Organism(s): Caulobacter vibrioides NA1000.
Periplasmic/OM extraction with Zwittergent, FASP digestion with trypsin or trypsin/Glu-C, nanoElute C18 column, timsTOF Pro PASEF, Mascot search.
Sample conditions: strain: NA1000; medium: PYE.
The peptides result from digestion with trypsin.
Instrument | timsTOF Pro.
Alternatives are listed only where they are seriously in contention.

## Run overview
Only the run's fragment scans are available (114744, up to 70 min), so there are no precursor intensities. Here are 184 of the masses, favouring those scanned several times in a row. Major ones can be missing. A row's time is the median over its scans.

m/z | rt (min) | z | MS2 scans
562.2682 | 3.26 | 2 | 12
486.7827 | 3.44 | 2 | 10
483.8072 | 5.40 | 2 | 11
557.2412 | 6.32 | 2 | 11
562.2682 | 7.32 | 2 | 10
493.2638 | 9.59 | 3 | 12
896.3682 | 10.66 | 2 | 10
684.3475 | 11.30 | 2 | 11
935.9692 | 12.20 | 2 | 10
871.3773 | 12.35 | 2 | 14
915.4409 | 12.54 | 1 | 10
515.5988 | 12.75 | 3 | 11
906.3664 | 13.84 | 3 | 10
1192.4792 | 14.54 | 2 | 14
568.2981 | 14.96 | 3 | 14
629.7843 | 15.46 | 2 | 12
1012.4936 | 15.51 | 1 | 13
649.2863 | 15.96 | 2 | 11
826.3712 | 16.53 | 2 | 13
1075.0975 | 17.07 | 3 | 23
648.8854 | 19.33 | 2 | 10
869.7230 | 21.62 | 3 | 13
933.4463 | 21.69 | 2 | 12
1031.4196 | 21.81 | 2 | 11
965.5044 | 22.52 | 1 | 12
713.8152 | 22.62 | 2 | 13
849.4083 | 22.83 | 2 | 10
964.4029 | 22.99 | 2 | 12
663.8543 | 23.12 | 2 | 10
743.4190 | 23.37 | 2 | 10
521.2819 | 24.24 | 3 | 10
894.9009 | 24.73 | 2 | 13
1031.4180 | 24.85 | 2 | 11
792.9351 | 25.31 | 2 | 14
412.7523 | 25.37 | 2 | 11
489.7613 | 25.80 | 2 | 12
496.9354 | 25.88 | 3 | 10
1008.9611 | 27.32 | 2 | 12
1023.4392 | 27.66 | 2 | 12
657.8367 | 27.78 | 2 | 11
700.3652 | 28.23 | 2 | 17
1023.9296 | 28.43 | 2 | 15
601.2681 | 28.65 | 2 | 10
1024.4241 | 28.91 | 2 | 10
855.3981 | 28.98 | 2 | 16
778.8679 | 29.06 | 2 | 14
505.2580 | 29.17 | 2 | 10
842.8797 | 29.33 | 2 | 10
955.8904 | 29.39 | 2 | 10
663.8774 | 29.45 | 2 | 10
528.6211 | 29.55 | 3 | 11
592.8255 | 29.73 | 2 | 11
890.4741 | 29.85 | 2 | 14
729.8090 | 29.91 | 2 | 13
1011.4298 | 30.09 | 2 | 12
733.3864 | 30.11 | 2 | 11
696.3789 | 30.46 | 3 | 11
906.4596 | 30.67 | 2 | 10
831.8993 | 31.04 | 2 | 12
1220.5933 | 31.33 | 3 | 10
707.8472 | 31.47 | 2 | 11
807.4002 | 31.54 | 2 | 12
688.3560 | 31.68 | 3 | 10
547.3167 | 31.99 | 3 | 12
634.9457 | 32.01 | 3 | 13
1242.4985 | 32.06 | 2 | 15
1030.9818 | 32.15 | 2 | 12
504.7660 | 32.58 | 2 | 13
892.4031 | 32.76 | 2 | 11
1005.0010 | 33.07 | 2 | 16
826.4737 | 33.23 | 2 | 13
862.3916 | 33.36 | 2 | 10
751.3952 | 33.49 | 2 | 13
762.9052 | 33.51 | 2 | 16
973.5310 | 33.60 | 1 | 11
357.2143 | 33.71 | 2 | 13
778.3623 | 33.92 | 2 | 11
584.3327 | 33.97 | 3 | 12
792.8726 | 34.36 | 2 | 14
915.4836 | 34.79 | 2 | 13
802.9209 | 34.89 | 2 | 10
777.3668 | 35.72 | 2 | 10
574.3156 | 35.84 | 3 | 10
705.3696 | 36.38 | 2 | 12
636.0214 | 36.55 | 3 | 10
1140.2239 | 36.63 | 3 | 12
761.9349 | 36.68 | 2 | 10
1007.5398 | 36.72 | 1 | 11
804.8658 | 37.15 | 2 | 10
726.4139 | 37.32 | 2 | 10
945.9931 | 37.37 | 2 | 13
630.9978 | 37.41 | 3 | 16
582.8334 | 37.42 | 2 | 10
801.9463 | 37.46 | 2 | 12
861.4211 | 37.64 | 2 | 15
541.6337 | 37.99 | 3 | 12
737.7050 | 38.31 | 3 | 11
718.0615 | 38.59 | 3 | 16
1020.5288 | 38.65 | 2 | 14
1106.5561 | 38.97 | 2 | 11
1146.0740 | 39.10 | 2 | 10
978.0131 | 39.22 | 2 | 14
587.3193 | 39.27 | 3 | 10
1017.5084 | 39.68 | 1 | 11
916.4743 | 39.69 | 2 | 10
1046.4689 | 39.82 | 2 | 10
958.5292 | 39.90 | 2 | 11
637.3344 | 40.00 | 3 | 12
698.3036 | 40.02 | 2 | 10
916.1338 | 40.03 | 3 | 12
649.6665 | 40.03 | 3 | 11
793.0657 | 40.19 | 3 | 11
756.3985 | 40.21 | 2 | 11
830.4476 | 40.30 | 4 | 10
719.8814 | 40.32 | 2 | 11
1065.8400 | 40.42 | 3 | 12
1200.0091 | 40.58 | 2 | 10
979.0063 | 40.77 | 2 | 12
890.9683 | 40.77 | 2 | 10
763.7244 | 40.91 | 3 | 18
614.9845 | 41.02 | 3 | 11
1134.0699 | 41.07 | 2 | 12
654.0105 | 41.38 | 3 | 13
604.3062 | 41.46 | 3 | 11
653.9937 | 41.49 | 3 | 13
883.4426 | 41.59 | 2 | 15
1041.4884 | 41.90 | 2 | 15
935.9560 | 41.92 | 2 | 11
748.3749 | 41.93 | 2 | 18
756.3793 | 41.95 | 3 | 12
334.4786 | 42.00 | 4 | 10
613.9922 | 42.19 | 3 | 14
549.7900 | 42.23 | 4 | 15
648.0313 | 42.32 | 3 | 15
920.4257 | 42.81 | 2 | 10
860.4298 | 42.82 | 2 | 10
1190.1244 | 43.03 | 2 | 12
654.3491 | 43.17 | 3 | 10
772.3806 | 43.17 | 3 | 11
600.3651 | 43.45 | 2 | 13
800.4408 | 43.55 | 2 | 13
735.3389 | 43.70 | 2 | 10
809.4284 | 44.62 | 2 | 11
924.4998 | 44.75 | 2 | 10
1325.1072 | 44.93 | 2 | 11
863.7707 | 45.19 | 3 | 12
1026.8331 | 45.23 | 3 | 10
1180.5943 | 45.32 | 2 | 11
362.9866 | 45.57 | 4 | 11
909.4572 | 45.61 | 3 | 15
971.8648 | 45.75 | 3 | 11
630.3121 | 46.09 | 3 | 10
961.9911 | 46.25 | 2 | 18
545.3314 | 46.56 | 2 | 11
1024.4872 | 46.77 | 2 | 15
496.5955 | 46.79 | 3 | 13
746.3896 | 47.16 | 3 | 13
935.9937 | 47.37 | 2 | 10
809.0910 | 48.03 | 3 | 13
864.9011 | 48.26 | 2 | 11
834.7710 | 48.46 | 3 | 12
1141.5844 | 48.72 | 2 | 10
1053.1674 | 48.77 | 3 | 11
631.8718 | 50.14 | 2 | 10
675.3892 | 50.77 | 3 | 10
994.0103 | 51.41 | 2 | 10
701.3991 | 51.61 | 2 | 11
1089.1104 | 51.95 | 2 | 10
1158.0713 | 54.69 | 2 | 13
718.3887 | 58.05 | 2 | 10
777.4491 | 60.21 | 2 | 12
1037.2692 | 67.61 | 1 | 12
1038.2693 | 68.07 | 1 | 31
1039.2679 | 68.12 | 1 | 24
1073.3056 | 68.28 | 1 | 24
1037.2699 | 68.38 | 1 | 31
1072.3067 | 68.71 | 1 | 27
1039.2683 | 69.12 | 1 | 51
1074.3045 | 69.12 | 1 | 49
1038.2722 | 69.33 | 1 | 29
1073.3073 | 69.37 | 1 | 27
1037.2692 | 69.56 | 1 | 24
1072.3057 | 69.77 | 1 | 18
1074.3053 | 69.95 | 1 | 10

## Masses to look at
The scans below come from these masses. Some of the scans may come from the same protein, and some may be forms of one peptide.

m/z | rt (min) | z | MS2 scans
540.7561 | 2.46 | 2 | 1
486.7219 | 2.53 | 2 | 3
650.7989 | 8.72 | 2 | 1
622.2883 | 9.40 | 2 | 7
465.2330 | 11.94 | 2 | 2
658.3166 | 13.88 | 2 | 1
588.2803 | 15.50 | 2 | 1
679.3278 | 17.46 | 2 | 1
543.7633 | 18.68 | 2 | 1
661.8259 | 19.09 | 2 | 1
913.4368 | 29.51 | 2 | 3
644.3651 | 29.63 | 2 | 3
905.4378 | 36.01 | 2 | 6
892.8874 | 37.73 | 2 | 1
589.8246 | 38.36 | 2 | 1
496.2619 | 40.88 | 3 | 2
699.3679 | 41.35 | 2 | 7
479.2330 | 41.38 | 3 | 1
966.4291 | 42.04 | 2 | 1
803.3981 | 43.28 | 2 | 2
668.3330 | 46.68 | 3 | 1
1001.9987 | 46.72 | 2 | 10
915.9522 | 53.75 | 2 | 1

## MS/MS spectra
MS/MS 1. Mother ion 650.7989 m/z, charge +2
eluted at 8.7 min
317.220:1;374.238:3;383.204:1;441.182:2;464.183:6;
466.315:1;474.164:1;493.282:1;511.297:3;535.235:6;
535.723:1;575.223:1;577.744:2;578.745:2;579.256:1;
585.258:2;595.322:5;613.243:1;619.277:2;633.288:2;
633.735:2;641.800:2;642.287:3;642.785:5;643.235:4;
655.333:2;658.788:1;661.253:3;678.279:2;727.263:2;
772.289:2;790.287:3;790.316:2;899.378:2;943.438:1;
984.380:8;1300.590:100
Suggested sequence: (cam)-YHDTSEHGLGK
Match probability: 40%
Next best: YH(cam)DTSEHGLGK (35%)
The site of the modification is ambiguous.
Protein: Porin (CCNA_02741, A0A0H3CBE4), if the peptide is right
Ion assignments for the first candidate:
317.220:1 "y(3)";374.238:3 "y(4)";383.204:1 "?";441.182:2 "?";464.183:6 "b(7)²⁺";
466.315:1 "?";474.164:1 "?";493.282:1 "?";511.297:3 "y(5)";535.235:6 "?";
535.723:1 "?";575.223:1 "?";577.744:2 "b(10)²⁺";578.745:2 "?";579.256:1 "?";
585.258:2 "?";595.322:5 "?";613.243:1 "?";619.277:2 "?";633.288:2 "?";
633.735:2 "?";641.800:2 "prec-H2O²⁺";642.287:3 "prec-NH3²⁺";642.785:5 "?";643.235:4 "b(5)-H2O";
655.333:2 "?";658.788:1 "?";661.253:3 "b(5)";678.279:2 "?";727.263:2 "?";
772.289:2 "b(6)-H2O";790.287:3 "b(6)";790.316:2 "?";899.378:2 "?";943.438:1 "y(9)";
984.380:8 "b(8)";1300.590:100 "prec"

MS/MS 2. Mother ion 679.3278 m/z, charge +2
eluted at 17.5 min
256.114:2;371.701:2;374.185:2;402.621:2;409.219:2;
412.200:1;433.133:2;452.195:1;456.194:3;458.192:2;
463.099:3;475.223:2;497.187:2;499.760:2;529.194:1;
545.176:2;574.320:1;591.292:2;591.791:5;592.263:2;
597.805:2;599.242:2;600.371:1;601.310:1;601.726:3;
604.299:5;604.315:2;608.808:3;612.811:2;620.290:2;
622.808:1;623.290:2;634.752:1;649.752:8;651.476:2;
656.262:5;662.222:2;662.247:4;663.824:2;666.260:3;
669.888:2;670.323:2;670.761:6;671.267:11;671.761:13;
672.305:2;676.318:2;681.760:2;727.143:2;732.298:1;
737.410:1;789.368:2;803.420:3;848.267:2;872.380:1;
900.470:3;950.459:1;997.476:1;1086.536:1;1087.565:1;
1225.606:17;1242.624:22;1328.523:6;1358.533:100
Suggested sequence: DRADYQTVYAR
Match probability: 95%
Protein: S-adenosylmethionine:tRNA ribosyltransferase-isomerase (queA, B8GVF3)
Ion assignments:
256.114:2 "?";371.701:2 "?";374.185:2 "?";402.621:2 "?";409.219:2 "y(3)";
412.200:1 "?";433.133:2 "?";452.195:1 "?";456.194:3 "?";458.192:2 "b(4)";
463.099:3 "?";475.223:2 "b(8)²⁺";497.187:2 "?";499.760:2 "?";529.194:1 "?";
545.176:2 "?";574.320:1 "?";591.292:2 "?";591.791:5 "?";592.263:2 "b(10)²⁺";
597.805:2 "?";599.242:2 "?";600.371:1 "?";601.310:1 "?";601.726:3 "?";
604.299:5 "?";604.315:2 "?";608.808:3 "?";612.811:2 "y(10)-H2O²⁺";620.290:2 "?";
622.808:1 "?";623.290:2 "?";634.752:1 "?";649.752:8 "?";651.476:2 "?";
656.262:5 "?";662.222:2 "?";662.247:4 "?";663.824:2 "?";666.260:3 "?";
669.888:2 "?";670.323:2 "prec-H2O²⁺";670.761:6 "?";671.267:11 "?";671.761:13 "?";
672.305:2 "?";676.318:2 "?";681.760:2 "?";727.143:2 "?";732.298:1 "b(6)-NH3";
737.410:1 "?";789.368:2 "?";803.420:3 "?";848.267:2 "?";872.380:1 "?";
900.470:3 "y(7)";950.459:1 "?";997.476:1 "y(8)-H2O";1086.536:1 "y(9)";1087.565:1 "?";
1225.606:17 "y(10)-NH3";1242.624:22 "y(10)";1328.523:6 "?";1358.533:100 "?"

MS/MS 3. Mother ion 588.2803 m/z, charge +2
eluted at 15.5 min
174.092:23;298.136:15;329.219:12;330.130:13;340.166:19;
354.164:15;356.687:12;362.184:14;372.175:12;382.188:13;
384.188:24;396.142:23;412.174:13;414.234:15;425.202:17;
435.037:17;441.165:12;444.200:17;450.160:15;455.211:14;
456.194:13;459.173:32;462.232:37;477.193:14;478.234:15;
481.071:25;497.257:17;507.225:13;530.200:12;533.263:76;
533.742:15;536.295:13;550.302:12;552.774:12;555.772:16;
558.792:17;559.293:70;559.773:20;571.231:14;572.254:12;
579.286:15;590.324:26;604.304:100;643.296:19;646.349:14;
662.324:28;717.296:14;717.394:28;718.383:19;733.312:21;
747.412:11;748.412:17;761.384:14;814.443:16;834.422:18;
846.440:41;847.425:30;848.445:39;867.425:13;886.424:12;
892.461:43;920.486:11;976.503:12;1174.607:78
Suggested sequence: AEEELAASEAR
Match probability: 99%
Protein: Sensory/regulatory protein RpfC (CCNA_02752, A0A0H3CD08)
Ion assignments:
174.092:23 "?";298.136:15 "?";329.219:12 "?";330.130:13 "b(3)";340.166:19 "?";
354.164:15 "internal EEL-H2O";356.687:12 "?";362.184:14 "?";372.175:12 "internal EEL";382.188:13 "?";
384.188:24 "?";396.142:23 "?";412.174:13 "?";414.234:15 "?";425.202:17 "?";
435.037:17 "?";441.165:12 "b(4)-H2O";444.200:17 "?";450.160:15 "?";455.211:14 "?";
456.194:13 "?";459.173:32 "b(4)";462.232:37 "y(4)";477.193:14 "?";478.234:15 "?";
481.071:25 "?";497.257:17 "?";507.225:13 "?";530.200:12 "?";533.263:76 "y(5)";
533.742:15 "?";536.295:13 "?";550.302:12 "?";552.774:12 "?";555.772:16 "?";
558.792:17 "?";559.293:70 "?";559.773:20 "?";571.231:14 "?";572.254:12 "b(5)";
579.286:15 "prec-H2O²⁺";590.324:26 "?";604.304:100 "y(6)";643.296:19 "b(6)";646.349:14 "?";
662.324:28 "?";717.296:14 "?";717.394:28 "y(7)";718.383:19 "?";733.312:21 "?";
747.412:11 "?";748.412:17 "?";761.384:14 "?";814.443:16 "?";834.422:18 "?";
846.440:41 "y(8)";847.425:30 "?";848.445:39 "?";867.425:13 "?";886.424:12 "?";
892.461:43 "?";920.486:11 "?";976.503:12 "?";1174.607:78 "?"

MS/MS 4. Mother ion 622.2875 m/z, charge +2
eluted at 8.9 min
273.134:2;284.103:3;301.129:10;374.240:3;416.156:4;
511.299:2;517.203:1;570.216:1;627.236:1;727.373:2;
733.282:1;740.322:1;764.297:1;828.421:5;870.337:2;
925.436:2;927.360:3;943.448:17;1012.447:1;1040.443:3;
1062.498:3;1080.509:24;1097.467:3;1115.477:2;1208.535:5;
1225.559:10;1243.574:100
Suggested sequence: YHDTSEHGLGK
Match probability: 99%
Protein: Porin (CCNA_02741, A0A0H3CBE4)
Ion assignments:
273.134:2 "a(2)";284.103:3 "?";301.129:10 "b(2)";374.240:3 "y(4)";416.156:4 "b(3)";
511.299:2 "y(5)";517.203:1 "b(4)";570.216:1 "?";627.236:1 "?";727.373:2 "y(7)";
733.282:1 "b(6)";740.322:1 "?";764.297:1 "?";828.421:5 "y(8)";870.337:2 "b(7)";
925.436:2 "y(9)-H2O";927.360:3 "b(8)";943.448:17 "y(9)";1012.447:1 "a(9)";1040.443:3 "b(9)";
1062.498:3 "y(10)-H2O";1080.509:24 "y(10)";1097.467:3 "b(10)";1115.477:2 "?";1208.535:5 "?";
1225.559:10 "?";1243.574:100 "prec"

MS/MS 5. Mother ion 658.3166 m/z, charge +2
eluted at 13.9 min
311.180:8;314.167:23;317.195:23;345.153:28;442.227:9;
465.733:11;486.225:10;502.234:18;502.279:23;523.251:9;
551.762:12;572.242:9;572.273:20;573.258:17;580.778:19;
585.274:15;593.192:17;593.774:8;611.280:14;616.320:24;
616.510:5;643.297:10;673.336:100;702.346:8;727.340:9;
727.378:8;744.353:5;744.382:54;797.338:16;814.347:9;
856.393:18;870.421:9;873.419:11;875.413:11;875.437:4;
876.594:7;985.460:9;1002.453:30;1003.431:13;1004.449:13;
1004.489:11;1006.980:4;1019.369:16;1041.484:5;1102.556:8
Suggested sequence: VDVEEAGNGQAAR
Match probability: 99%
Protein: Sensory/regulatory protein RpfC (CCNA_02752, A0A0H3CD08)
Ion assignments:
311.180:8 "?";314.167:23 "b(3)";317.195:23 "y(3)";345.153:28 "?";442.227:9 "?";
465.733:11 "?";486.225:10 "?";502.234:18 "?";502.279:23 "y(5)";523.251:9 "?";
551.762:12 "?";572.242:9 "?";572.273:20 "?";573.258:17 "?";580.778:19 "?";
585.274:15 "?";593.192:17 "?";593.774:8 "?";611.280:14 "?";616.320:24 "y(6)";
616.510:5 "?";643.297:10 "b(6)";673.336:100 "y(7)";702.346:8 "?";727.340:9 "y(8)-NH3";
727.378:8 "?";744.353:5 "?";744.382:54 "y(8)";797.338:16 "b(8)-NH3";814.347:9 "b(8)";
856.393:18 "y(9)-NH3";870.421:9 "?";873.419:11 "y(9)";875.413:11 "?";875.437:4 "?";
876.594:7 "?";985.460:9 "?";1002.453:30 "y(10)";1003.431:13 "?";1004.449:13 "?";
1004.489:11 "?";1006.980:4 "?";1019.369:16 "?";1041.484:5 "?";1102.556:8 "?"

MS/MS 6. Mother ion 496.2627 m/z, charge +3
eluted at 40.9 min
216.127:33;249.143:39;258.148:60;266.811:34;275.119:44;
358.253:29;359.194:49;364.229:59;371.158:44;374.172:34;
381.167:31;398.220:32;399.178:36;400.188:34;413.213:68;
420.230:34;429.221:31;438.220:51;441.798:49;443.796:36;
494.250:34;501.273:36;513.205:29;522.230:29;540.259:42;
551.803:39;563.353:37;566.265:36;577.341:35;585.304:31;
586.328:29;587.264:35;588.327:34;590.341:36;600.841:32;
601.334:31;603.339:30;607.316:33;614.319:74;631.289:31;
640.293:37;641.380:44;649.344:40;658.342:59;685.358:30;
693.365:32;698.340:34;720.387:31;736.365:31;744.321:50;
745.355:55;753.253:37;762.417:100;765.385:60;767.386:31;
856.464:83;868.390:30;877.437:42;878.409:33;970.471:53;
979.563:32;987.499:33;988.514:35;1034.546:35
Suggested sequence: TADVLMTNFHLPK
Match probability: 90%
Protein: S-adenosylmethionine:tRNA ribosyltransferase-isomerase (queA, B8GVF3)
Ion assignments:
216.127:33 "?";249.143:39 "?";258.148:60 "?";266.811:34 "?";275.119:44 "?";
358.253:29 "?";359.194:49 "?";364.229:59 "?";371.158:44 "?";374.172:34 "?";
381.167:31 "?";398.220:32 "?";399.178:36 "?";400.188:34 "?";413.213:68 "?";
420.230:34 "y(7)-NH3²⁺";429.221:31 "?";438.220:51 "?";441.798:49 "?";443.796:36 "?";
494.250:34 "y(8)²⁺";501.273:36 "?";513.205:29 "?";522.230:29 "?";540.259:42 "?";
551.803:39 "?";563.353:37 "?";566.265:36 "?";577.341:35 "?";585.304:31 "?";
586.328:29 "?";587.264:35 "?";588.327:34 "?";590.341:36 "?";600.841:32 "?";
601.334:31 "?";603.339:30 "?";607.316:33 "?";614.319:74 "?";631.289:31 "?";
640.293:37 "?";641.380:44 "y(5)";649.344:40 "y(11)-NH3²⁺";658.342:59 "?";685.358:30 "?";
693.365:32 "y(12)²⁺";698.340:34 "?";720.387:31 "?";736.365:31 "?";744.321:50 "?";
745.355:55 "?";753.253:37 "?";762.417:100 "?";765.385:60 "?";767.386:31 "?";
856.464:83 "y(7)";868.390:30 "?";877.437:42 "?";878.409:33 "?";970.471:53 "y(8)-NH3";
979.563:32 "?";987.499:33 "y(8)";988.514:35 "?";1034.546:35 "?"

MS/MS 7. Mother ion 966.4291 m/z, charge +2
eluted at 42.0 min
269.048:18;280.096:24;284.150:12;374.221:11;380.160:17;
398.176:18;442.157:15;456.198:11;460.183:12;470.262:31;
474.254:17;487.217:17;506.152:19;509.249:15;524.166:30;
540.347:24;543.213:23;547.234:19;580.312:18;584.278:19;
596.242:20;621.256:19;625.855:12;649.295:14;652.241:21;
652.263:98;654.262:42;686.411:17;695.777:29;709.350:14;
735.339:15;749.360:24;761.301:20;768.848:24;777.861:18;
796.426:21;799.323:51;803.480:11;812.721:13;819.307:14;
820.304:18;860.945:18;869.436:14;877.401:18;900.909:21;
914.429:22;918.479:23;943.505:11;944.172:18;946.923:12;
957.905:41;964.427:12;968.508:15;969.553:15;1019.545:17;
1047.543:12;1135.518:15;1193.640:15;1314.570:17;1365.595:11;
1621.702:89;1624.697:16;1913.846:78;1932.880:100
Suggested sequence: FYSYGDSSLLFKDETC(cam)
Match probability: 90%
Protein: S-adenosylmethionine:tRNA ribosyltransferase-isomerase (queA, B8GVF3)
Ion assignments:
269.048:18 "?";280.096:24 "y(2)";284.150:12 "?";374.221:11 "?";380.160:17 "b(3)-H2O";
398.176:18 "b(3)";442.157:15 "?";456.198:11 "?";460.183:12 "?";470.262:31 "?";
474.254:17 "?";487.217:17 "?";506.152:19 "y(4)-H2O";509.249:15 "?";524.166:30 "y(4)";
540.347:24 "?";543.213:23 "b(4)-H2O";547.234:19 "?";580.312:18 "?";584.278:19 "?";
596.242:20 "?";621.256:19 "?";625.855:12 "?";649.295:14 "y(11)-NH3²⁺";652.241:21 "?";
652.263:98 "y(5)";654.262:42 "?";686.411:17 "?";695.777:29 "?";709.350:14 "?";
735.339:15 "?";749.360:24 "?";761.301:20 "?";768.848:24 "?";777.861:18 "?";
796.426:21 "?";799.323:51 "y(6)";803.480:11 "?";812.721:13 "?";819.307:14 "?";
820.304:18 "b(7)";860.945:18 "?";869.436:14 "?";877.401:18 "b(15)²⁺";900.909:21 "?";
914.429:22 "?";918.479:23 "?";943.505:11 "?";944.172:18 "?";946.923:12 "?";
957.905:41 "prec-NH3²⁺";964.427:12 "?";968.508:15 "?";969.553:15 "?";1019.545:17 "?";
1047.543:12 "?";1135.518:15 "?";1193.640:15 "?";1314.570:17 "y(11)";1365.595:11 "?";
1621.702:89 "y(14)";1624.697:16 "?";1913.846:78 "?";1932.880:100 "?"

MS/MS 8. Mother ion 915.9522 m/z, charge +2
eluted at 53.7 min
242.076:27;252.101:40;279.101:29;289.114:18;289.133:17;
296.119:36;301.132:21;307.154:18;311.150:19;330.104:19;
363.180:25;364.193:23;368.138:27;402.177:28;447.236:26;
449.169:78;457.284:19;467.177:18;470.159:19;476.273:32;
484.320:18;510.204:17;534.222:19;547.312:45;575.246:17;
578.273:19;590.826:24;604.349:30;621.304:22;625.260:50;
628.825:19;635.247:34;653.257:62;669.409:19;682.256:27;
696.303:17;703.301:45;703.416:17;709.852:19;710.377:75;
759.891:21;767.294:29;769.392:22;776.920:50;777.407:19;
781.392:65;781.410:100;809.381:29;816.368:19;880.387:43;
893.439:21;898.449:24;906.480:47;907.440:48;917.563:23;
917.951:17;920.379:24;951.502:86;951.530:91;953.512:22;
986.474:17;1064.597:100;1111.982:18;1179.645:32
Suggested sequence: DYSTWNLGLAYALTDK
Match probability: 99%
Protein: Porin (CCNA_02741, A0A0H3CBE4)
Ion assignments:
242.076:27 "?";252.101:40 "?";279.101:29 "b(2)";289.114:18 "?";289.133:17 "?";
296.119:36 "?";301.132:21 "?";307.154:18 "?";311.150:19 "?";330.104:19 "?";
363.180:25 "?";364.193:23 "?";368.138:27 "?";402.177:28 "internal TWN";447.236:26 "?";
449.169:78 "b(4)-H2O";457.284:19 "?";467.177:18 "b(4)";470.159:19 "?";476.273:32 "y(4)";
484.320:18 "?";510.204:17 "?";534.222:19 "?";547.312:45 "y(5)";575.246:17 "?";
578.273:19 "?";590.826:24 "?";604.349:30 "?";621.304:22 "?";625.260:50 "a(5)";
628.825:19 "?";635.247:34 "b(5)-H2O";653.257:62 "b(5)";669.409:19 "?";682.256:27 "?";
696.303:17 "?";703.301:45 "?";703.416:17 "?";709.852:19 "?";710.377:75 "y(6)";
759.891:21 "?";767.294:29 "b(6)";769.392:22 "?";776.920:50 "?";777.407:19 "?";
781.392:65 "?";781.410:100 "y(7)";809.381:29 "?";816.368:19 "?";880.387:43 "b(7)";
893.439:21 "?";898.449:24 "?";906.480:47 "?";907.440:48 "prec-NH3²⁺";917.563:23 "?";
917.951:17 "?";920.379:24 "b(8)-NH3";951.502:86 "y(9)";951.530:91 "?";953.512:22 "?";
986.474:17 "?";1064.597:100 "y(10)";1111.982:18 "?";1179.645:32 "?"

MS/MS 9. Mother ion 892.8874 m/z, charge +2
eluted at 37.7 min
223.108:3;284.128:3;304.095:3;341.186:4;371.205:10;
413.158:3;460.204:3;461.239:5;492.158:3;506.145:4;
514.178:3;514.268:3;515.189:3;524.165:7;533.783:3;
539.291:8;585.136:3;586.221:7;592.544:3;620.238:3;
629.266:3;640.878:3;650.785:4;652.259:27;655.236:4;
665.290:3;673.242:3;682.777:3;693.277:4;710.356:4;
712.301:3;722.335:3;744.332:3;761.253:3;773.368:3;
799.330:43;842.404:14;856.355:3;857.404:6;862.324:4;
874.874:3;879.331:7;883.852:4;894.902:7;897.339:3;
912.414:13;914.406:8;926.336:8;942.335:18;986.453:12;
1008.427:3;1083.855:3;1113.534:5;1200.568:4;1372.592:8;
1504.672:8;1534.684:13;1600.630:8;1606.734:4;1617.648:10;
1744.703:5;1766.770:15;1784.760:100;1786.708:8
Relative to scan 7, the neutral mass is about 147.08 Da lighter. Shared peaks include that scan's y(4), y(5) and y(6).
Suggested sequence: YSYGDSSLLFKDETC(cam)
Match probability: 99%
Protein: S-adenosylmethionine:tRNA ribosyltransferase-isomerase (queA, B8GVF3)
Ion assignments:
223.108:3 "a(2)";284.128:3 "?";304.095:3 "?";341.186:4 "?";371.205:10 "?";
413.158:3 "?";460.204:3 "?";461.239:5 "?";492.158:3 "?";506.145:4 "y(4)-H2O";
514.178:3 "?";514.268:3 "?";515.189:3 "?";524.165:7 "y(4)";533.783:3 "?";
539.291:8 "?";585.136:3 "?";586.221:7 "b(5)";592.544:3 "?";620.238:3 "?";
629.266:3 "?";640.878:3 "?";650.785:4 "?";652.259:27 "y(5)";655.236:4 "b(6)-H2O";
665.290:3 "?";673.242:3 "b(6)";682.777:3 "?";693.277:4 "?";710.356:4 "?";
712.301:3 "?";722.335:3 "?";744.332:3 "b(13)-H2O²⁺";761.253:3 "?";773.368:3 "?";
799.330:43 "y(6)";842.404:14 "?";856.355:3 "?";857.404:6 "?";862.324:4 "?";
874.874:3 "?";879.331:7 "?";883.852:4 "?";894.902:7 "?";897.339:3 "?";
912.414:13 "y(7)";914.406:8 "?";926.336:8 "?";942.335:18 "?";986.453:12 "b(9)";
1008.427:3 "?";1083.855:3 "?";1113.534:5 "?";1200.568:4 "?";1372.592:8 "?";
1504.672:8 "?";1534.684:13 "y(13)";1600.630:8 "?";1606.734:4 "b(14)";1617.648:10 "?";
1744.703:5 "?";1766.770:15 "?";1784.760:100 "prec";1786.708:8 "?"

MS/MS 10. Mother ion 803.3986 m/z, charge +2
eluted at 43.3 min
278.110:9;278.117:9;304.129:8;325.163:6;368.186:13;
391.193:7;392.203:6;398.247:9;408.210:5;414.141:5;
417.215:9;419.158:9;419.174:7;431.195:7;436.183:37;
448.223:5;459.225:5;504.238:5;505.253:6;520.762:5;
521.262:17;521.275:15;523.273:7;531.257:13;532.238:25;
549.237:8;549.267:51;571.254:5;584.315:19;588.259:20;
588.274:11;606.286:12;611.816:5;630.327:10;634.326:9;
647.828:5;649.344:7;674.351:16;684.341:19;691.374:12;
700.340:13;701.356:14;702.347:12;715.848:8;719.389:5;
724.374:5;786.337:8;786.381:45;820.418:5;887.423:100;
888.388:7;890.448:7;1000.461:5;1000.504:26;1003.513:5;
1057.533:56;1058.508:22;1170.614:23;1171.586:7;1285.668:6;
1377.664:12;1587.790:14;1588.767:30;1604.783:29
Suggested sequence: ASYNLGITSDYVFR
Match probability: 45%
Next best: ASYNLGLTSDYVFR (45%); ASYNIGLTSDYVFR (10%)
Leucine and isoleucine cannot be told apart here.
Protein: Porin (CCNA_02741, A0A0H3CBE4)
Ion assignments for the first candidate:
278.110:9 "?";278.117:9 "?";304.129:8 "b(3)-H2O";325.163:6 "?";368.186:13 "?";
391.193:7 "?";392.203:6 "?";398.247:9 "?";408.210:5 "?";414.141:5 "?";
417.215:9 "?";419.158:9 "b(4)-NH3";419.174:7 "?";431.195:7 "?";436.183:37 "b(4)";
448.223:5 "?";459.225:5 "?";504.238:5 "?";505.253:6 "?";520.762:5 "y(9)-NH3²⁺";
521.262:17 "?";521.275:15 "?";523.273:7 "?";531.257:13 "b(5)-H2O";532.238:25 "b(5)-NH3";
549.237:8 "?";549.267:51 "b(5)";571.254:5 "?";584.315:19 "y(4)";588.259:20 "?";
588.274:11 "b(6)-H2O";606.286:12 "b(6)";611.816:5 "?";630.327:10 "?";634.326:9 "y(11)-NH3²⁺";
647.828:5 "?";649.344:7 "?";674.351:16 "?";684.341:19 "?";691.374:12 "?";
700.340:13 "?";701.356:14 "b(7)-H2O";702.347:12 "b(7)-NH3";715.848:8 "y(12)-NH3²⁺";719.389:5 "?";
724.374:5 "y(12)²⁺";786.337:8 "?";786.381:45 "y(6)";820.418:5 "b(8)";887.423:100 "y(7)";
888.388:7 "?";890.448:7 "?";1000.461:5 "?";1000.504:26 "y(8)";1003.513:5 "?";
1057.533:56 "y(9)";1058.508:22 "?";1170.614:23 "y(10)";1171.586:7 "?";1285.668:6 "?";
1377.664:12 "?";1587.790:14 "?";1588.767:30 "?";1604.783:29 "?"

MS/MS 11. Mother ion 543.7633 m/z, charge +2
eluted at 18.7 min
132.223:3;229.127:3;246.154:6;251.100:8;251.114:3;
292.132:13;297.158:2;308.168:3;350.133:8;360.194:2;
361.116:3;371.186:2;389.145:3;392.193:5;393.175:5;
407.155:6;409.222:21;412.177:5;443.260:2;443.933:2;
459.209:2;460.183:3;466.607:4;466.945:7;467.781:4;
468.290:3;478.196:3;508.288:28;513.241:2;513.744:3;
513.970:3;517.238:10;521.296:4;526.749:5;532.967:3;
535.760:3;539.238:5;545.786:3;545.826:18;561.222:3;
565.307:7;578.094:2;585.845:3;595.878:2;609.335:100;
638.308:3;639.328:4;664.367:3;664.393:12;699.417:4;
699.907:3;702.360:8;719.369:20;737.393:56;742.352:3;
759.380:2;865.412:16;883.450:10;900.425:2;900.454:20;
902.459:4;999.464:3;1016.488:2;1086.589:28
Suggested sequence: ADYQTVYAR
Match probability: 99%
Protein: S-adenosylmethionine:tRNA ribosyltransferase-isomerase (queA, B8GVF3)
Ion assignments:
132.223:3 "?";229.127:3 "y(2)-NH3";246.154:6 "y(2)";251.100:8 "?";251.114:3 "?";
292.132:13 "?";297.158:2 "?";308.168:3 "?";350.133:8 "b(3)";360.194:2 "y(6)-H2O²⁺";
361.116:3 "?";371.186:2 "?";389.145:3 "?";392.193:5 "y(3)-NH3";393.175:5 "internal YQT";
407.155:6 "internal DYQ";409.222:21 "y(3)";412.177:5 "?";443.260:2 "?";443.933:2 "?";
459.209:2 "?";460.183:3 "b(4)-H2O";466.607:4 "?";466.945:7 "?";467.781:4 "?";
468.290:3 "?";478.196:3 "b(4)";508.288:28 "y(4)";513.241:2 "?";513.744:3 "?";
513.970:3 "?";517.238:10 "?";521.296:4 "?";526.749:5 "?";532.967:3 "?";
535.760:3 "?";539.238:5 "?";545.786:3 "?";545.826:18 "?";561.222:3 "b(5)-H2O";
565.307:7 "?";578.094:2 "?";585.845:3 "?";595.878:2 "?";609.335:100 "y(5)";
638.308:3 "?";639.328:4 "?";664.367:3 "?";664.393:12 "?";699.417:4 "?";
699.907:3 "?";702.360:8 "?";719.369:20 "?";737.393:56 "y(6)";742.352:3 "?";
759.380:2 "?";865.412:16 "?";883.450:10 "?";900.425:2 "?";900.454:20 "y(7)";
902.459:4 "?";999.464:3 "?";1016.488:2 "?";1086.589:28 "?"

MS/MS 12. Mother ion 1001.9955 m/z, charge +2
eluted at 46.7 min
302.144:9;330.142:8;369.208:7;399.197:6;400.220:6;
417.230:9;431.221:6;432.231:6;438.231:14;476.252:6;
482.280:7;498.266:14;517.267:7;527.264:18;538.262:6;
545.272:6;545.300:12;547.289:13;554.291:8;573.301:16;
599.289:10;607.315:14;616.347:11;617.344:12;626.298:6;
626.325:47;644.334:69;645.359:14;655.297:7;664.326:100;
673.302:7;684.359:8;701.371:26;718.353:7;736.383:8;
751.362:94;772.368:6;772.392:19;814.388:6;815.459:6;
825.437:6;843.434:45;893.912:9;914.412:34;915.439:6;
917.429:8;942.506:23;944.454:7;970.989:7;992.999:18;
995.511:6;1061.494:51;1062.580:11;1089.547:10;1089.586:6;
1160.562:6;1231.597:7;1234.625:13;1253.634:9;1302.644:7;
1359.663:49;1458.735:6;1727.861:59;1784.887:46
Suggested sequence: AFGPATVGAAVFYSPEYAGK
Match probability: 99%
Protein: Porin (CCNA_02741, A0A0H3CBE4)
Ion assignments:
302.144:9 "?";330.142:8 "?";369.208:7 "?";399.197:6 "?";400.220:6 "?";
417.230:9 "?";431.221:6 "?";432.231:6 "?";438.231:14 "y(4)";476.252:6 "?";
482.280:7 "?";498.266:14 "?";517.267:7 "?";527.264:18 "b(6)-H2O";538.262:6 "?";
545.272:6 "b(6)";545.300:12 "?";547.289:13 "?";554.291:8 "?";573.301:16 "?";
599.289:10 "?";607.315:14 "?";616.347:11 "a(7)";617.344:12 "?";626.298:6 "?";
626.325:47 "b(7)-H2O";644.334:69 "b(7)";645.359:14 "?";655.297:7 "?";664.326:100 "y(6)";
673.302:7 "?";684.359:8 "?";701.371:26 "b(8)";718.353:7 "?";736.383:8 "?";
751.362:94 "y(7)";772.368:6 "?";772.392:19 "b(9)";814.388:6 "?";815.459:6 "?";
825.437:6 "b(10)-H2O";843.434:45 "b(10)";893.912:9 "?";914.412:34 "y(8)";915.439:6 "?";
917.429:8 "?";942.506:23 "b(11)";944.454:7 "?";970.989:7 "?";992.999:18 "prec-H2O²⁺";
995.511:6 "?";1061.494:51 "y(9)";1062.580:11 "?";1089.547:10 "?";1089.586:6 "b(12)";
1160.562:6 "y(10)";1231.597:7 "y(11)";1234.625:13 "b(13)-H2O";1253.634:9 "?";1302.644:7 "y(12)";
1359.663:49 "y(13)";1458.735:6 "y(14)";1727.861:59 "y(17)";1784.887:46 "y(18)"

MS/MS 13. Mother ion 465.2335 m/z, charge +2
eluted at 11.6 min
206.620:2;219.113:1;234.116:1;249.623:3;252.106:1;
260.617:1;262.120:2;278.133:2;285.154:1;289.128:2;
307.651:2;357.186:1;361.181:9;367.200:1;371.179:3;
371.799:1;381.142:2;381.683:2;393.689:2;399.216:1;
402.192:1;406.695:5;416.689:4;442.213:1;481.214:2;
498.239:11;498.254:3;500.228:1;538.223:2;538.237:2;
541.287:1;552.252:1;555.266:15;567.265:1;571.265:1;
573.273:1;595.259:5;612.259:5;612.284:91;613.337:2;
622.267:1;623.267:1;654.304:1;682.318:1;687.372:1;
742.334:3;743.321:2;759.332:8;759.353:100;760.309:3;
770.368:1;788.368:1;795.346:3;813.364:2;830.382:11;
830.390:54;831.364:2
Suggested sequence: VAFGGHEGR
Match probability: 99%
Protein: S-adenosylmethionine:tRNA ribosyltransferase-isomerase (queA, B8GVF3)
Ion assignments:
206.620:2 "?";219.113:1 "internal AF";234.116:1 "?";249.623:3 "y(4)²⁺";252.106:1 "internal GGH";
260.617:1 "?";262.120:2 "internal FGG";278.133:2 "y(5)²⁺";285.154:1 "?";289.128:2 "?";
307.651:2 "?";357.186:1 "b(4)-H2O";361.181:9 "y(3)";367.200:1 "?";371.179:3 "y(7)-H2O²⁺";
371.799:1 "?";381.142:2 "?";381.683:2 "?";393.689:2 "?";399.216:1 "?";
402.192:1 "?";406.695:5 "y(8)-H2O²⁺";416.689:4 "?";442.213:1 "?";481.214:2 "y(4)-NH3";
498.239:11 "y(4)";498.254:3 "?";500.228:1 "?";538.223:2 "?";538.237:2 "y(5)-NH3";
541.287:1 "?";552.252:1 "?";555.266:15 "y(5)";567.265:1 "?";571.265:1 "?";
573.273:1 "?";595.259:5 "y(6)-NH3";612.259:5 "?";612.284:91 "y(6)";613.337:2 "?";
622.267:1 "?";623.267:1 "?";654.304:1 "?";682.318:1 "?";687.372:1 "?";
742.334:3 "y(7)-NH3";743.321:2 "?";759.332:8 "?";759.353:100 "y(7)";760.309:3 "?";
770.368:1 "?";788.368:1 "?";795.346:3 "?";813.364:2 "y(8)-NH3";830.382:11 "?";
830.390:54 "y(8)";831.364:2 "?"

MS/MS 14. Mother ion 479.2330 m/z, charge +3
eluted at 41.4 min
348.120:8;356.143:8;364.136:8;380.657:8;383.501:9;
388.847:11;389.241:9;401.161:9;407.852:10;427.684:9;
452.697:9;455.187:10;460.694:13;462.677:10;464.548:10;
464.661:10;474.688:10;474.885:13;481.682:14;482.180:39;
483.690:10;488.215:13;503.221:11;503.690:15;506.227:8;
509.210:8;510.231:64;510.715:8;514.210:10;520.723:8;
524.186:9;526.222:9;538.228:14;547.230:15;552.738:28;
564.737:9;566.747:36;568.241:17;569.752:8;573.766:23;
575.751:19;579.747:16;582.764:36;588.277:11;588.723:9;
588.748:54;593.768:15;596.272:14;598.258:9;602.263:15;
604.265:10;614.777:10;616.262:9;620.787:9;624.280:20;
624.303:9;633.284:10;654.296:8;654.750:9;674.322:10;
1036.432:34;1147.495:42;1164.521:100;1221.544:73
Suggested sequence: no peptide assigned

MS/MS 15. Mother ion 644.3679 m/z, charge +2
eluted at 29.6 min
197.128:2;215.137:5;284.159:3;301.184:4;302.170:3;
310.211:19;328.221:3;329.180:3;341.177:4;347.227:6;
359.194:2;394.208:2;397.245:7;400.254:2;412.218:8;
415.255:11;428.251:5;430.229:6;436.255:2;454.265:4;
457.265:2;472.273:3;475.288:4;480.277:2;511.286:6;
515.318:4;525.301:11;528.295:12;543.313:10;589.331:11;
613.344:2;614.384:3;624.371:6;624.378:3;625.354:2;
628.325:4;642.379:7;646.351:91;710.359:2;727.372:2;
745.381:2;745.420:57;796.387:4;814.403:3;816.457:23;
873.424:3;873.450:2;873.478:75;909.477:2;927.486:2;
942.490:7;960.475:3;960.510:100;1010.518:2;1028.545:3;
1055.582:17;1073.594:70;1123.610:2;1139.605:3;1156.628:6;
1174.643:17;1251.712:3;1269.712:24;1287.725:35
Suggested sequence: LTLSGAVGNQSIK
Match probability: 99%
Protein: Porin (CCNA_02741, A0A0H3CBE4)
Ion assignments:
197.128:2 "b(2)-H2O";215.137:5 "b(2)";284.159:3 "internal TLS-H2O";301.184:4 "?";302.170:3 "internal TLS";
310.211:19 "b(3)-H2O";328.221:3 "b(3)";329.180:3 "internal QSI";341.177:4 "?";347.227:6 "y(3)";
359.194:2 "internal TLSG";394.208:2 "?";397.245:7 "b(4)-H2O";400.254:2 "?";412.218:8 "?";
415.255:11 "b(4)";428.251:5 "?";430.229:6 "?";436.255:2 "?";454.265:4 "b(5)-H2O";
457.265:2 "?";472.273:3 "b(5)";475.288:4 "y(4)";480.277:2 "?";511.286:6 "?";
515.318:4 "a(6)";525.301:11 "b(6)-H2O";528.295:12 "y(11)-H2O²⁺";543.313:10 "b(6)";589.331:11 "y(5)";
613.344:2 "?";614.384:3 "a(7)";624.371:6 "b(7)-H2O";624.378:3 "?";625.354:2 "?";
628.325:4 "?";642.379:7 "b(7)";646.351:91 "y(6)";710.359:2 "?";727.372:2 "?";
745.381:2 "?";745.420:57 "y(7)";796.387:4 "?";814.403:3 "?";816.457:23 "y(8)";
873.424:3 "?";873.450:2 "?";873.478:75 "y(9)";909.477:2 "?";927.486:2 "?";
942.490:7 "?";960.475:3 "?";960.510:100 "y(10)";1010.518:2 "b(11)-H2O";1028.545:3 "b(11)";
1055.582:17 "y(11)-H2O";1073.594:70 "y(11)";1123.610:2 "b(12)-H2O";1139.605:3 "?";1156.628:6 "y(12)-H2O";
1174.643:17 "y(12)";1251.712:3 "?";1269.712:24 "?";1287.725:35 "prec"

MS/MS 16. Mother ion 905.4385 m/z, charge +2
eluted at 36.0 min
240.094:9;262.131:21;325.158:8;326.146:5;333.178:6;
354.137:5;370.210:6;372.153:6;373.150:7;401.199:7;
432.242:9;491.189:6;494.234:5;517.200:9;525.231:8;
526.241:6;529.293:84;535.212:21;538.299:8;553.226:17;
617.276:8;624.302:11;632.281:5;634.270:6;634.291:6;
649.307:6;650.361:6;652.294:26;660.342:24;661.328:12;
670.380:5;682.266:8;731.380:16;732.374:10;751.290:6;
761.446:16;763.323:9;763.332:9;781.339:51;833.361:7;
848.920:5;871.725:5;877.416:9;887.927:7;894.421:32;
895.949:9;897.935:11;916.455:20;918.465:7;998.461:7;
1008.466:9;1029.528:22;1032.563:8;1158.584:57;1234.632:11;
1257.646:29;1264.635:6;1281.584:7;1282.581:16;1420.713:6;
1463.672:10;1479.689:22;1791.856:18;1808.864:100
Suggested sequence: GGSSTYVEINAAMPVADK
Match probability: 99%
Protein: Porin (CCNA_02741, A0A0H3CBE4)
Ion assignments:
240.094:9 "?";262.131:21 "?";325.158:8 "?";326.146:5 "?";333.178:6 "y(3)";
354.137:5 "?";370.210:6 "internal INAA";372.153:6 "b(5)-H2O";373.150:7 "?";401.199:7 "?";
432.242:9 "y(4)";491.189:6 "?";494.234:5 "?";517.200:9 "?";525.231:8 "a(6)";
526.241:6 "?";529.293:84 "y(5)";535.212:21 "b(6)-H2O";538.299:8 "?";553.226:17 "b(6)";
617.276:8 "?";624.302:11 "a(7)";632.281:5 "?";634.270:6 "?";634.291:6 "b(7)-H2O";
649.307:6 "?";650.361:6 "?";652.294:26 "b(7)";660.342:24 "y(6)";661.328:12 "?";
670.380:5 "?";682.266:8 "?";731.380:16 "y(7)";732.374:10 "?";751.290:6 "?";
761.446:16 "?";763.323:9 "b(8)-H2O";763.332:9 "?";781.339:51 "b(8)";833.361:7 "?";
848.920:5 "?";871.725:5 "?";877.416:9 "?";887.927:7 "?";894.421:32 "b(9)";
895.949:9 "?";897.935:11 "?";916.455:20 "y(9)";918.465:7 "?";998.461:7 "?";
1008.466:9 "b(10)";1029.528:22 "y(10)";1032.563:8 "?";1158.584:57 "y(11)";1234.632:11 "?";
1257.646:29 "y(12)";1264.635:6 "?";1281.584:7 "b(13)";1282.581:16 "?";1420.713:6 "y(13)";
1463.672:10 "?";1479.689:22 "?";1791.856:18 "?";1808.864:100 "?"

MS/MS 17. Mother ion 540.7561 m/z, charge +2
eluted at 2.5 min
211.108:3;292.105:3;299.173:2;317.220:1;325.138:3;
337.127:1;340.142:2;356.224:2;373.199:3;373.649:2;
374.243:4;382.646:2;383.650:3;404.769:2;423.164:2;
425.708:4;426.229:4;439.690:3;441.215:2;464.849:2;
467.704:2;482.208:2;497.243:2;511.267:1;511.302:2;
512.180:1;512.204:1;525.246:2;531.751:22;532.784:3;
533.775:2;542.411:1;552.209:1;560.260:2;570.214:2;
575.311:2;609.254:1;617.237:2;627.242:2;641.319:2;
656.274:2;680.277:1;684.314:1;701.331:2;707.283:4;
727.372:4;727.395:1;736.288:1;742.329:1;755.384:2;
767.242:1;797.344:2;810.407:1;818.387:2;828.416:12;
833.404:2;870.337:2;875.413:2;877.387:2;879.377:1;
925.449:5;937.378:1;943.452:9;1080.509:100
Against scan 4, the neutral mass is about 163.06 Da lighter. Shared peaks include that scan's y(4), y(5), y(7), y(8) and y(9). Moved by the same mass: scan 4's b(6) to 570.214 (b(5) here), b(7) to 707.283 (b(6) here), b(9) to 877.387 (b(8) here).
Suggested sequence: HDTSEHGLGK
Match probability: 99%
Protein: Porin (CCNA_02741, A0A0H3CBE4)
Ion assignments:
211.108:3 "?";292.105:3 "?";299.173:2 "?";317.220:1 "y(3)";325.138:3 "?";
337.127:1 "?";340.142:2 "?";356.224:2 "?";373.199:3 "?";373.649:2 "b(7)-H2O²⁺";
374.243:4 "y(4)";382.646:2 "b(7)²⁺";383.650:3 "?";404.769:2 "?";423.164:2 "b(4)-H2O";
425.708:4 "?";426.229:4 "?";439.690:3 "?";441.215:2 "?";464.849:2 "?";
467.704:2 "b(9)²⁺";482.208:2 "?";497.243:2 "?";511.267:1 "?";511.302:2 "y(5)";
512.180:1 "?";512.204:1 "?";525.246:2 "?";531.751:22 "prec-H2O²⁺";532.784:3 "?";
533.775:2 "?";542.411:1 "?";552.209:1 "b(5)-H2O";560.260:2 "?";570.214:2 "b(5)";
575.311:2 "?";609.254:1 "?";617.237:2 "?";627.242:2 "?";641.319:2 "?";
656.274:2 "?";680.277:1 "?";684.314:1 "?";701.331:2 "?";707.283:4 "b(6)";
727.372:4 "y(7)";727.395:1 "?";736.288:1 "?";742.329:1 "?";755.384:2 "?";
767.242:1 "?";797.344:2 "?";810.407:1 "y(8)-H2O";818.387:2 "?";828.416:12 "y(8)";
833.404:2 "?";870.337:2 "?";875.413:2 "?";877.387:2 "b(8)";879.377:1 "?";
925.449:5 "y(9)-H2O";937.378:1 "?";943.452:9 "y(9)";1080.509:100 "prec"

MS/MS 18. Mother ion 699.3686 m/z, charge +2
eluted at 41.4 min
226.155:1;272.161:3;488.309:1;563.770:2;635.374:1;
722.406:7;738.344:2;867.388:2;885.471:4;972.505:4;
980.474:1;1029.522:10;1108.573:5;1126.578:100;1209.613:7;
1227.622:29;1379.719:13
Suggested sequence: GLTPGSYSFVELK
Match probability: 99%
Protein: Porin (CCNA_02741, A0A0H3CBE4)
Ion assignments:
226.155:1 "?";272.161:3 "b(3)";488.309:1 "y(4)";563.770:2 "?";635.374:1 "y(5)";
722.406:7 "y(6)";738.344:2 "?";867.388:2 "?";885.471:4 "y(7)";972.505:4 "y(8)";
980.474:1 "?";1029.522:10 "y(9)";1108.573:5 "y(10)-H2O";1126.578:100 "y(10)";1209.613:7 "y(11)-H2O";
1227.622:29 "y(11)";1379.719:13 "?"

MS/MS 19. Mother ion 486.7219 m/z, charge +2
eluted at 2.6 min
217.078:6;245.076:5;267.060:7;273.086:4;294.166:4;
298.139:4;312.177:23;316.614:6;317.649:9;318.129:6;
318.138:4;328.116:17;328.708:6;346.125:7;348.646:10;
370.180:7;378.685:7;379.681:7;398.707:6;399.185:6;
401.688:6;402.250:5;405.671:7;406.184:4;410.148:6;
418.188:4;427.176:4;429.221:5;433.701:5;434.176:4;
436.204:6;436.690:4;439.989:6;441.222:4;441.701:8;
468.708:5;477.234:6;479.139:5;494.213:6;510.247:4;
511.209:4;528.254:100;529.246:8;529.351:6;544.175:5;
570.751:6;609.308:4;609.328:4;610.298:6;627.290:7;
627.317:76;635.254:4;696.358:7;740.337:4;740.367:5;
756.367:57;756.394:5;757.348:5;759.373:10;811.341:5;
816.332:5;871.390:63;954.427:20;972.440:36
Suggested sequence: TDEVSEHR
Match probability: 99%
Protein: S-adenosylmethionine:tRNA ribosyltransferase-isomerase (queA, B8GVF3)
Ion assignments:
217.078:6 "b(2)";245.076:5 "internal DE";267.060:7 "?";273.086:4 "?";294.166:4 "y(2)-H2O";
298.139:4 "?";312.177:23 "y(2)";316.614:6 "?";317.649:9 "?";318.129:6 "a(3)";
318.138:4 "?";328.116:17 "b(3)-H2O";328.708:6 "?";346.125:7 "b(3)";348.646:10 "?";
370.180:7 "?";378.685:7 "y(6)²⁺";379.681:7 "?";398.707:6 "?";399.185:6 "?";
401.688:6 "?";402.250:5 "?";405.671:7 "?";406.184:4 "?";410.148:6 "?";
418.188:4 "?";427.176:4 "b(4)-H2O";429.221:5 "?";433.701:5 "?";434.176:4 "?";
436.204:6 "y(7)²⁺";436.690:4 "?";439.989:6 "?";441.222:4 "y(3)";441.701:8 "?";
468.708:5 "?";477.234:6 "?";479.139:5 "?";494.213:6 "?";510.247:4 "y(4)-H2O";
511.209:4 "?";528.254:100 "y(4)";529.246:8 "?";529.351:6 "?";544.175:5 "?";
570.751:6 "?";609.308:4 "y(5)-H2O";609.328:4 "?";610.298:6 "y(5)-NH3";627.290:7 "?";
627.317:76 "y(5)";635.254:4 "?";696.358:7 "?";740.337:4 "?";740.367:5 "?";
756.367:57 "y(6)";756.394:5 "?";757.348:5 "?";759.373:10 "?";811.341:5 "?";
816.332:5 "?";871.390:63 "y(7)";954.427:20 "?";972.440:36 "prec"

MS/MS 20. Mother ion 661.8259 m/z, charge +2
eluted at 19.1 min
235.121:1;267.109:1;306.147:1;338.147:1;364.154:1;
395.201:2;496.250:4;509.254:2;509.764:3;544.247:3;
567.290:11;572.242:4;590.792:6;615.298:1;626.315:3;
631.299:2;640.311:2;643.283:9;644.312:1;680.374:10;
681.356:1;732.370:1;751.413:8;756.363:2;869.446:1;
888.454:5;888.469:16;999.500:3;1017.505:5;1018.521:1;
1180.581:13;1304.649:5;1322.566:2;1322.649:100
Suggested sequence: AAYEHAIATGYR
Match probability: 99%
Protein: S-adenosylmethionine:tRNA ribosyltransferase-isomerase (queA, B8GVF3)
Ion assignments:
235.121:1 "?";267.109:1 "internal EH";306.147:1 "b(3)";338.147:1 "internal EHA";364.154:1 "?";
395.201:2 "y(3)";496.250:4 "y(4)";509.254:2 "y(9)²⁺";509.764:3 "?";544.247:3 "?";
567.290:11 "y(5)";572.242:4 "b(5)";590.792:6 "y(10)²⁺";615.298:1 "?";626.315:3 "y(11)²⁺";
631.299:2 "?";640.311:2 "?";643.283:9 "b(6)";644.312:1 "?";680.374:10 "y(6)";
681.356:1 "?";732.370:1 "?";751.413:8 "y(7)";756.363:2 "b(7)";869.446:1 "?";
888.454:5 "?";888.469:16 "y(8)";999.500:3 "y(9)-H2O";1017.505:5 "y(9)";1018.521:1 "?";
1180.581:13 "y(10)";1304.649:5 "?";1322.566:2 "?";1322.649:100 "prec"

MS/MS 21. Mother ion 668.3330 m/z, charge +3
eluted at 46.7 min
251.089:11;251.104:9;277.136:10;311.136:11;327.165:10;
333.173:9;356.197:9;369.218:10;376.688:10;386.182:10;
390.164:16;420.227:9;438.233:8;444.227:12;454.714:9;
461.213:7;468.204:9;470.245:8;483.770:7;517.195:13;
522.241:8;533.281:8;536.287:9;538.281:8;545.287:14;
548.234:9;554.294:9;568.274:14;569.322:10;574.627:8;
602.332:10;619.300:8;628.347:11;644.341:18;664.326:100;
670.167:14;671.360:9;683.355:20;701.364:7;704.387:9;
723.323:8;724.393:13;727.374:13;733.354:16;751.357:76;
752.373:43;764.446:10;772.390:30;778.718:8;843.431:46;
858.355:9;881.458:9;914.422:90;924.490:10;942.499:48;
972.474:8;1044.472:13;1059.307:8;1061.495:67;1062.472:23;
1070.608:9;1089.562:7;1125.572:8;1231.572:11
Same neutral mass as scan 12, at another charge and at about the same time. Shared peaks include scan 12's b(10), b(11), b(12), y(4), y(6), y(7), y(8) and y(9).
Suggested sequence: AFGPATVGAAVFYSPEYAGK
Match probability: 99%
Protein: Porin (CCNA_02741, A0A0H3CBE4)
Ion assignments:
251.089:11 "?";251.104:9 "internal YS";277.136:10 "?";311.136:11 "internal FY";327.165:10 "internal GPAT";
333.173:9 "?";356.197:9 "?";369.218:10 "?";376.688:10 "?";386.182:10 "?";
390.164:16 "internal PEY";420.227:9 "?";438.233:8 "y(4)";444.227:12 "b(5)";454.714:9 "?";
461.213:7 "?";468.204:9 "?";470.245:8 "?";483.770:7 "?";517.195:13 "?";
522.241:8 "y(9)-H2O²⁺";533.281:8 "?";536.287:9 "?";538.281:8 "?";545.287:14 "?";
548.234:9 "?";554.294:9 "?";568.274:14 "?";569.322:10 "?";574.627:8 "?";
602.332:10 "?";619.300:8 "?";628.347:11 "?";644.341:18 "b(7)";664.326:100 "y(6)";
670.167:14 "?";671.360:9 "?";683.355:20 "b(8)-H2O";701.364:7 "b(8)";704.387:9 "?";
723.323:8 "?";724.393:13 "?";727.374:13 "?";733.354:16 "y(7)-H2O";751.357:76 "y(7)";
752.373:43 "?";764.446:10 "?";772.390:30 "b(9)";778.718:8 "?";843.431:46 "b(10)";
858.355:9 "?";881.458:9 "?";914.422:90 "y(8)";924.490:10 "b(11)-H2O";942.499:48 "b(11)";
972.474:8 "?";1044.472:13 "y(9)-NH3";1059.307:8 "?";1061.495:67 "y(9)";1062.472:23 "?";
1070.608:9 "?";1089.562:7 "b(12)";1125.572:8 "?";1231.572:11 "?"

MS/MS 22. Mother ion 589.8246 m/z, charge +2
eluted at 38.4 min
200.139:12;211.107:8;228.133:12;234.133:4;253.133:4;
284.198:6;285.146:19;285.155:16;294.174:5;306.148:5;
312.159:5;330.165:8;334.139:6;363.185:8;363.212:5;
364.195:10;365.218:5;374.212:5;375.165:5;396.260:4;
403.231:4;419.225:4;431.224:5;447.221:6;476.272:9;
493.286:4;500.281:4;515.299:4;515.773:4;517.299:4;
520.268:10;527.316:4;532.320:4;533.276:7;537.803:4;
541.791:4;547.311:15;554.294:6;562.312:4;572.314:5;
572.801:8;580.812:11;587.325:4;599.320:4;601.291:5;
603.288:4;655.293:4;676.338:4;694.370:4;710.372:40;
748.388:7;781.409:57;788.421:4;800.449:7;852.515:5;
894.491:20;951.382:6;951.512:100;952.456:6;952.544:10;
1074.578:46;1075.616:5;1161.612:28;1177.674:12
Against scan 8, the neutral mass is about 652.26 Da lighter. Shared peaks include that scan's y(4), y(5), y(6), y(7) and y(9). Shifted by that mass: scan 8's b(7) to 228.133 (b(2) here).
Suggested sequence: NLGLAYALTDK
Match probability: 99%
Protein: Porin (CCNA_02741, A0A0H3CBE4)
Ion assignments:
200.139:12 "a(2)";211.107:8 "b(2)-NH3";228.133:12 "b(2)";234.133:4 "?";253.133:4 "?";
284.198:6 "internal LGL";285.146:19 "?";285.155:16 "b(3)";294.174:5 "?";306.148:5 "?";
312.159:5 "?";330.165:8 "internal LTD";334.139:6 "?";363.185:8 "y(3)";363.212:5 "?";
364.195:10 "?";365.218:5 "?";374.212:5 "?";375.165:5 "?";396.260:4 "?";
403.231:4 "?";419.225:4 "internal LAYA";431.224:5 "?";447.221:6 "?";476.272:9 "y(4)";
493.286:4 "?";500.281:4 "?";515.299:4 "?";515.773:4 "?";517.299:4 "?";
520.268:10 "?";527.316:4 "?";532.320:4 "?";533.276:7 "?";537.803:4 "?";
541.791:4 "?";547.311:15 "y(5)";554.294:6 "?";562.312:4 "?";572.314:5 "?";
572.801:8 "?";580.812:11 "prec-H2O²⁺";587.325:4 "?";599.320:4 "?";601.291:5 "?";
603.288:4 "?";655.293:4 "?";676.338:4 "?";694.370:4 "?";710.372:40 "y(6)";
748.388:7 "?";781.409:57 "y(7)";788.421:4 "?";800.449:7 "?";852.515:5 "?";
894.491:20 "y(8)";951.382:6 "?";951.512:100 "y(9)";952.456:6 "?";952.544:10 "?";
1074.578:46 "?";1075.616:5 "?";1161.612:28 "?";1177.674:12 "?"

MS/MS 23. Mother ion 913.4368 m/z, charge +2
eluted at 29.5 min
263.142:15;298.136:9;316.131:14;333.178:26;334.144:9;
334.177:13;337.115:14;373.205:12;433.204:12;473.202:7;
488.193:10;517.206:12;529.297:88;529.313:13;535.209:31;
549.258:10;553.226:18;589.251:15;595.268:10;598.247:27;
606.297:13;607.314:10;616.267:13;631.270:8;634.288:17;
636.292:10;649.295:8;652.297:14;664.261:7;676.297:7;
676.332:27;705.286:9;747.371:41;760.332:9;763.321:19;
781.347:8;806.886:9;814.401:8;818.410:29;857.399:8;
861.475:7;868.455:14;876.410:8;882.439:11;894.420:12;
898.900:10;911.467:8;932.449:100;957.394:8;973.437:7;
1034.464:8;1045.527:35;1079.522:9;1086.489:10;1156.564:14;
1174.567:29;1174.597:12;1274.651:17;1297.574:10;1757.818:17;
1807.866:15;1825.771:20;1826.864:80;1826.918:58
Against scan 16, this peptide measures about 16.00 Da heavier. Recurring here: that scan's b(6), b(7), b(8), b(9), y(3) and y(5). Moved by the same mass: scan 16's b(13) to 1297.574, y(6) to 676.332, y(7) to 747.371, y(9) to 932.449, y(10) to 1045.527.
Suggested sequence: GGSSTYVEINAAM(ox)PVADK
Match probability: 99%
Protein: Porin (CCNA_02741, A0A0H3CBE4)
Ion assignments:
263.142:15 "?";298.136:9 "?";316.131:14 "internal AM(ox)P";333.178:26 "y(3)";334.144:9 "?";
334.177:13 "?";337.115:14 "?";373.205:12 "?";433.204:12 "?";473.202:7 "?";
488.193:10 "?";517.206:12 "?";529.297:88 "y(5)";529.313:13 "?";535.209:31 "b(6)-H2O";
549.258:10 "?";553.226:18 "b(6)";589.251:15 "?";595.268:10 "?";598.247:27 "?";
606.297:13 "?";607.314:10 "?";616.267:13 "?";631.270:8 "?";634.288:17 "b(7)-H2O";
636.292:10 "?";649.295:8 "?";652.297:14 "b(7)";664.261:7 "?";676.297:7 "?";
676.332:27 "y(6)";705.286:9 "?";747.371:41 "y(7)";760.332:9 "?";763.321:19 "b(8)-H2O";
781.347:8 "b(8)";806.886:9 "?";814.401:8 "?";818.410:29 "y(8)";857.399:8 "?";
861.475:7 "?";868.455:14 "y(9)-CH4SO";876.410:8 "b(9)-H2O";882.439:11 "?";894.420:12 "b(9)";
898.900:10 "?";911.467:8 "?";932.449:100 "y(9)";957.394:8 "?";973.437:7 "?";
1034.464:8 "?";1045.527:35 "y(10)";1079.522:9 "?";1086.489:10 "?";1156.564:14 "y(11)-H2O";
1174.567:29 "y(11)";1174.597:12 "?";1274.651:17 "?";1297.574:10 "b(13)";1757.818:17 "?";
1807.866:15 "?";1825.771:20 "?";1826.864:80 "?";1826.918:58 "?"

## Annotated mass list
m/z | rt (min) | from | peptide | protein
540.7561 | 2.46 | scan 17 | HDTSEHGLGK | Porin (A0A0H3CBE4)
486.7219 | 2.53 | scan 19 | TDEVSEHR | queA
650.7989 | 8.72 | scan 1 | (cam)-YHDTSEHGLGK (only a guess) | Porin (A0A0H3CBE4), if the peptide is right
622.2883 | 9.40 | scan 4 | YHDTSEHGLGK | Porin (A0A0H3CBE4)
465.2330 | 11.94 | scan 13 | VAFGGHEGR | queA
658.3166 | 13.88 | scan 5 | VDVEEAGNGQAAR | Sensory/regulatory protein RpfC (A0A0H3CD08)
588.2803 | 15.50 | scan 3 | AEEELAASEAR | Sensory/regulatory protein RpfC (A0A0H3CD08)
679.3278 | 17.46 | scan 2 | DRADYQTVYAR | queA
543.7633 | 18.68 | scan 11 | ADYQTVYAR | queA
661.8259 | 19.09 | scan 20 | AAYEHAIATGYR | queA
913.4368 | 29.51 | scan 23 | GGSSTYVEINAAM(ox)PVADK | Porin (A0A0H3CBE4)
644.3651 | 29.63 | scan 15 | LTLSGAVGNQSIK | Porin (A0A0H3CBE4)
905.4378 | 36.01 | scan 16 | GGSSTYVEINAAMPVADK | Porin (A0A0H3CBE4)
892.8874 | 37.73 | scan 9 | YSYGDSSLLFKDETC(cam) | queA
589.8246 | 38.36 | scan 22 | NLGLAYALTDK | Porin (A0A0H3CBE4)
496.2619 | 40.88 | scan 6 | TADVLMTNFHLPK | queA
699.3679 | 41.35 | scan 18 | GLTPGSYSFVELK | Porin (A0A0H3CBE4)
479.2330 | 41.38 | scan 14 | not assigned | -
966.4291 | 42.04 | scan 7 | FYSYGDSSLLFKDETC(cam) | queA
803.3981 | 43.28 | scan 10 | ASYNLGITSDYVFR (I or L uncertain) | Porin (A0A0H3CBE4)
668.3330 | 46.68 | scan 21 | AFGPATVGAAVFYSPEYAGK | Porin (A0A0H3CBE4)
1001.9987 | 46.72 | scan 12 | AFGPATVGAAVFYSPEYAGK | Porin (A0A0H3CBE4)
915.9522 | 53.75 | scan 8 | DYSTWNLGLAYALTDK | Porin (A0A0H3CBE4)

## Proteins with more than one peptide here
- Scans 2, 6, 7, 9, 11, 13, 19 and 20: 8 peptides of S-adenosylmethionine:tRNA ribosyltransferase-isomerase (queA, B8GVF3). These scans cover residues 115-123, 180-190, 236-243, 309-321 and 339-366 of its 366 residues.
- Scans 3 and 5: 2 peptides of Sensory/regulatory protein RpfC (CCNA_02752, A0A0H3CD08). These scans cover residues 169-179 and 461-473 of its 690 residues.
- Scans 4, 8, 10, 12, 15, 16, 17, 18, 21, 22 and 23: 9 peptides of Porin (CCNA_02741, A0A0H3CBE4). These scans cover residues 28-41, 112-124, 130-180, 184-199 and 206-216 of its 230 residues. Scan 1 may belong here too.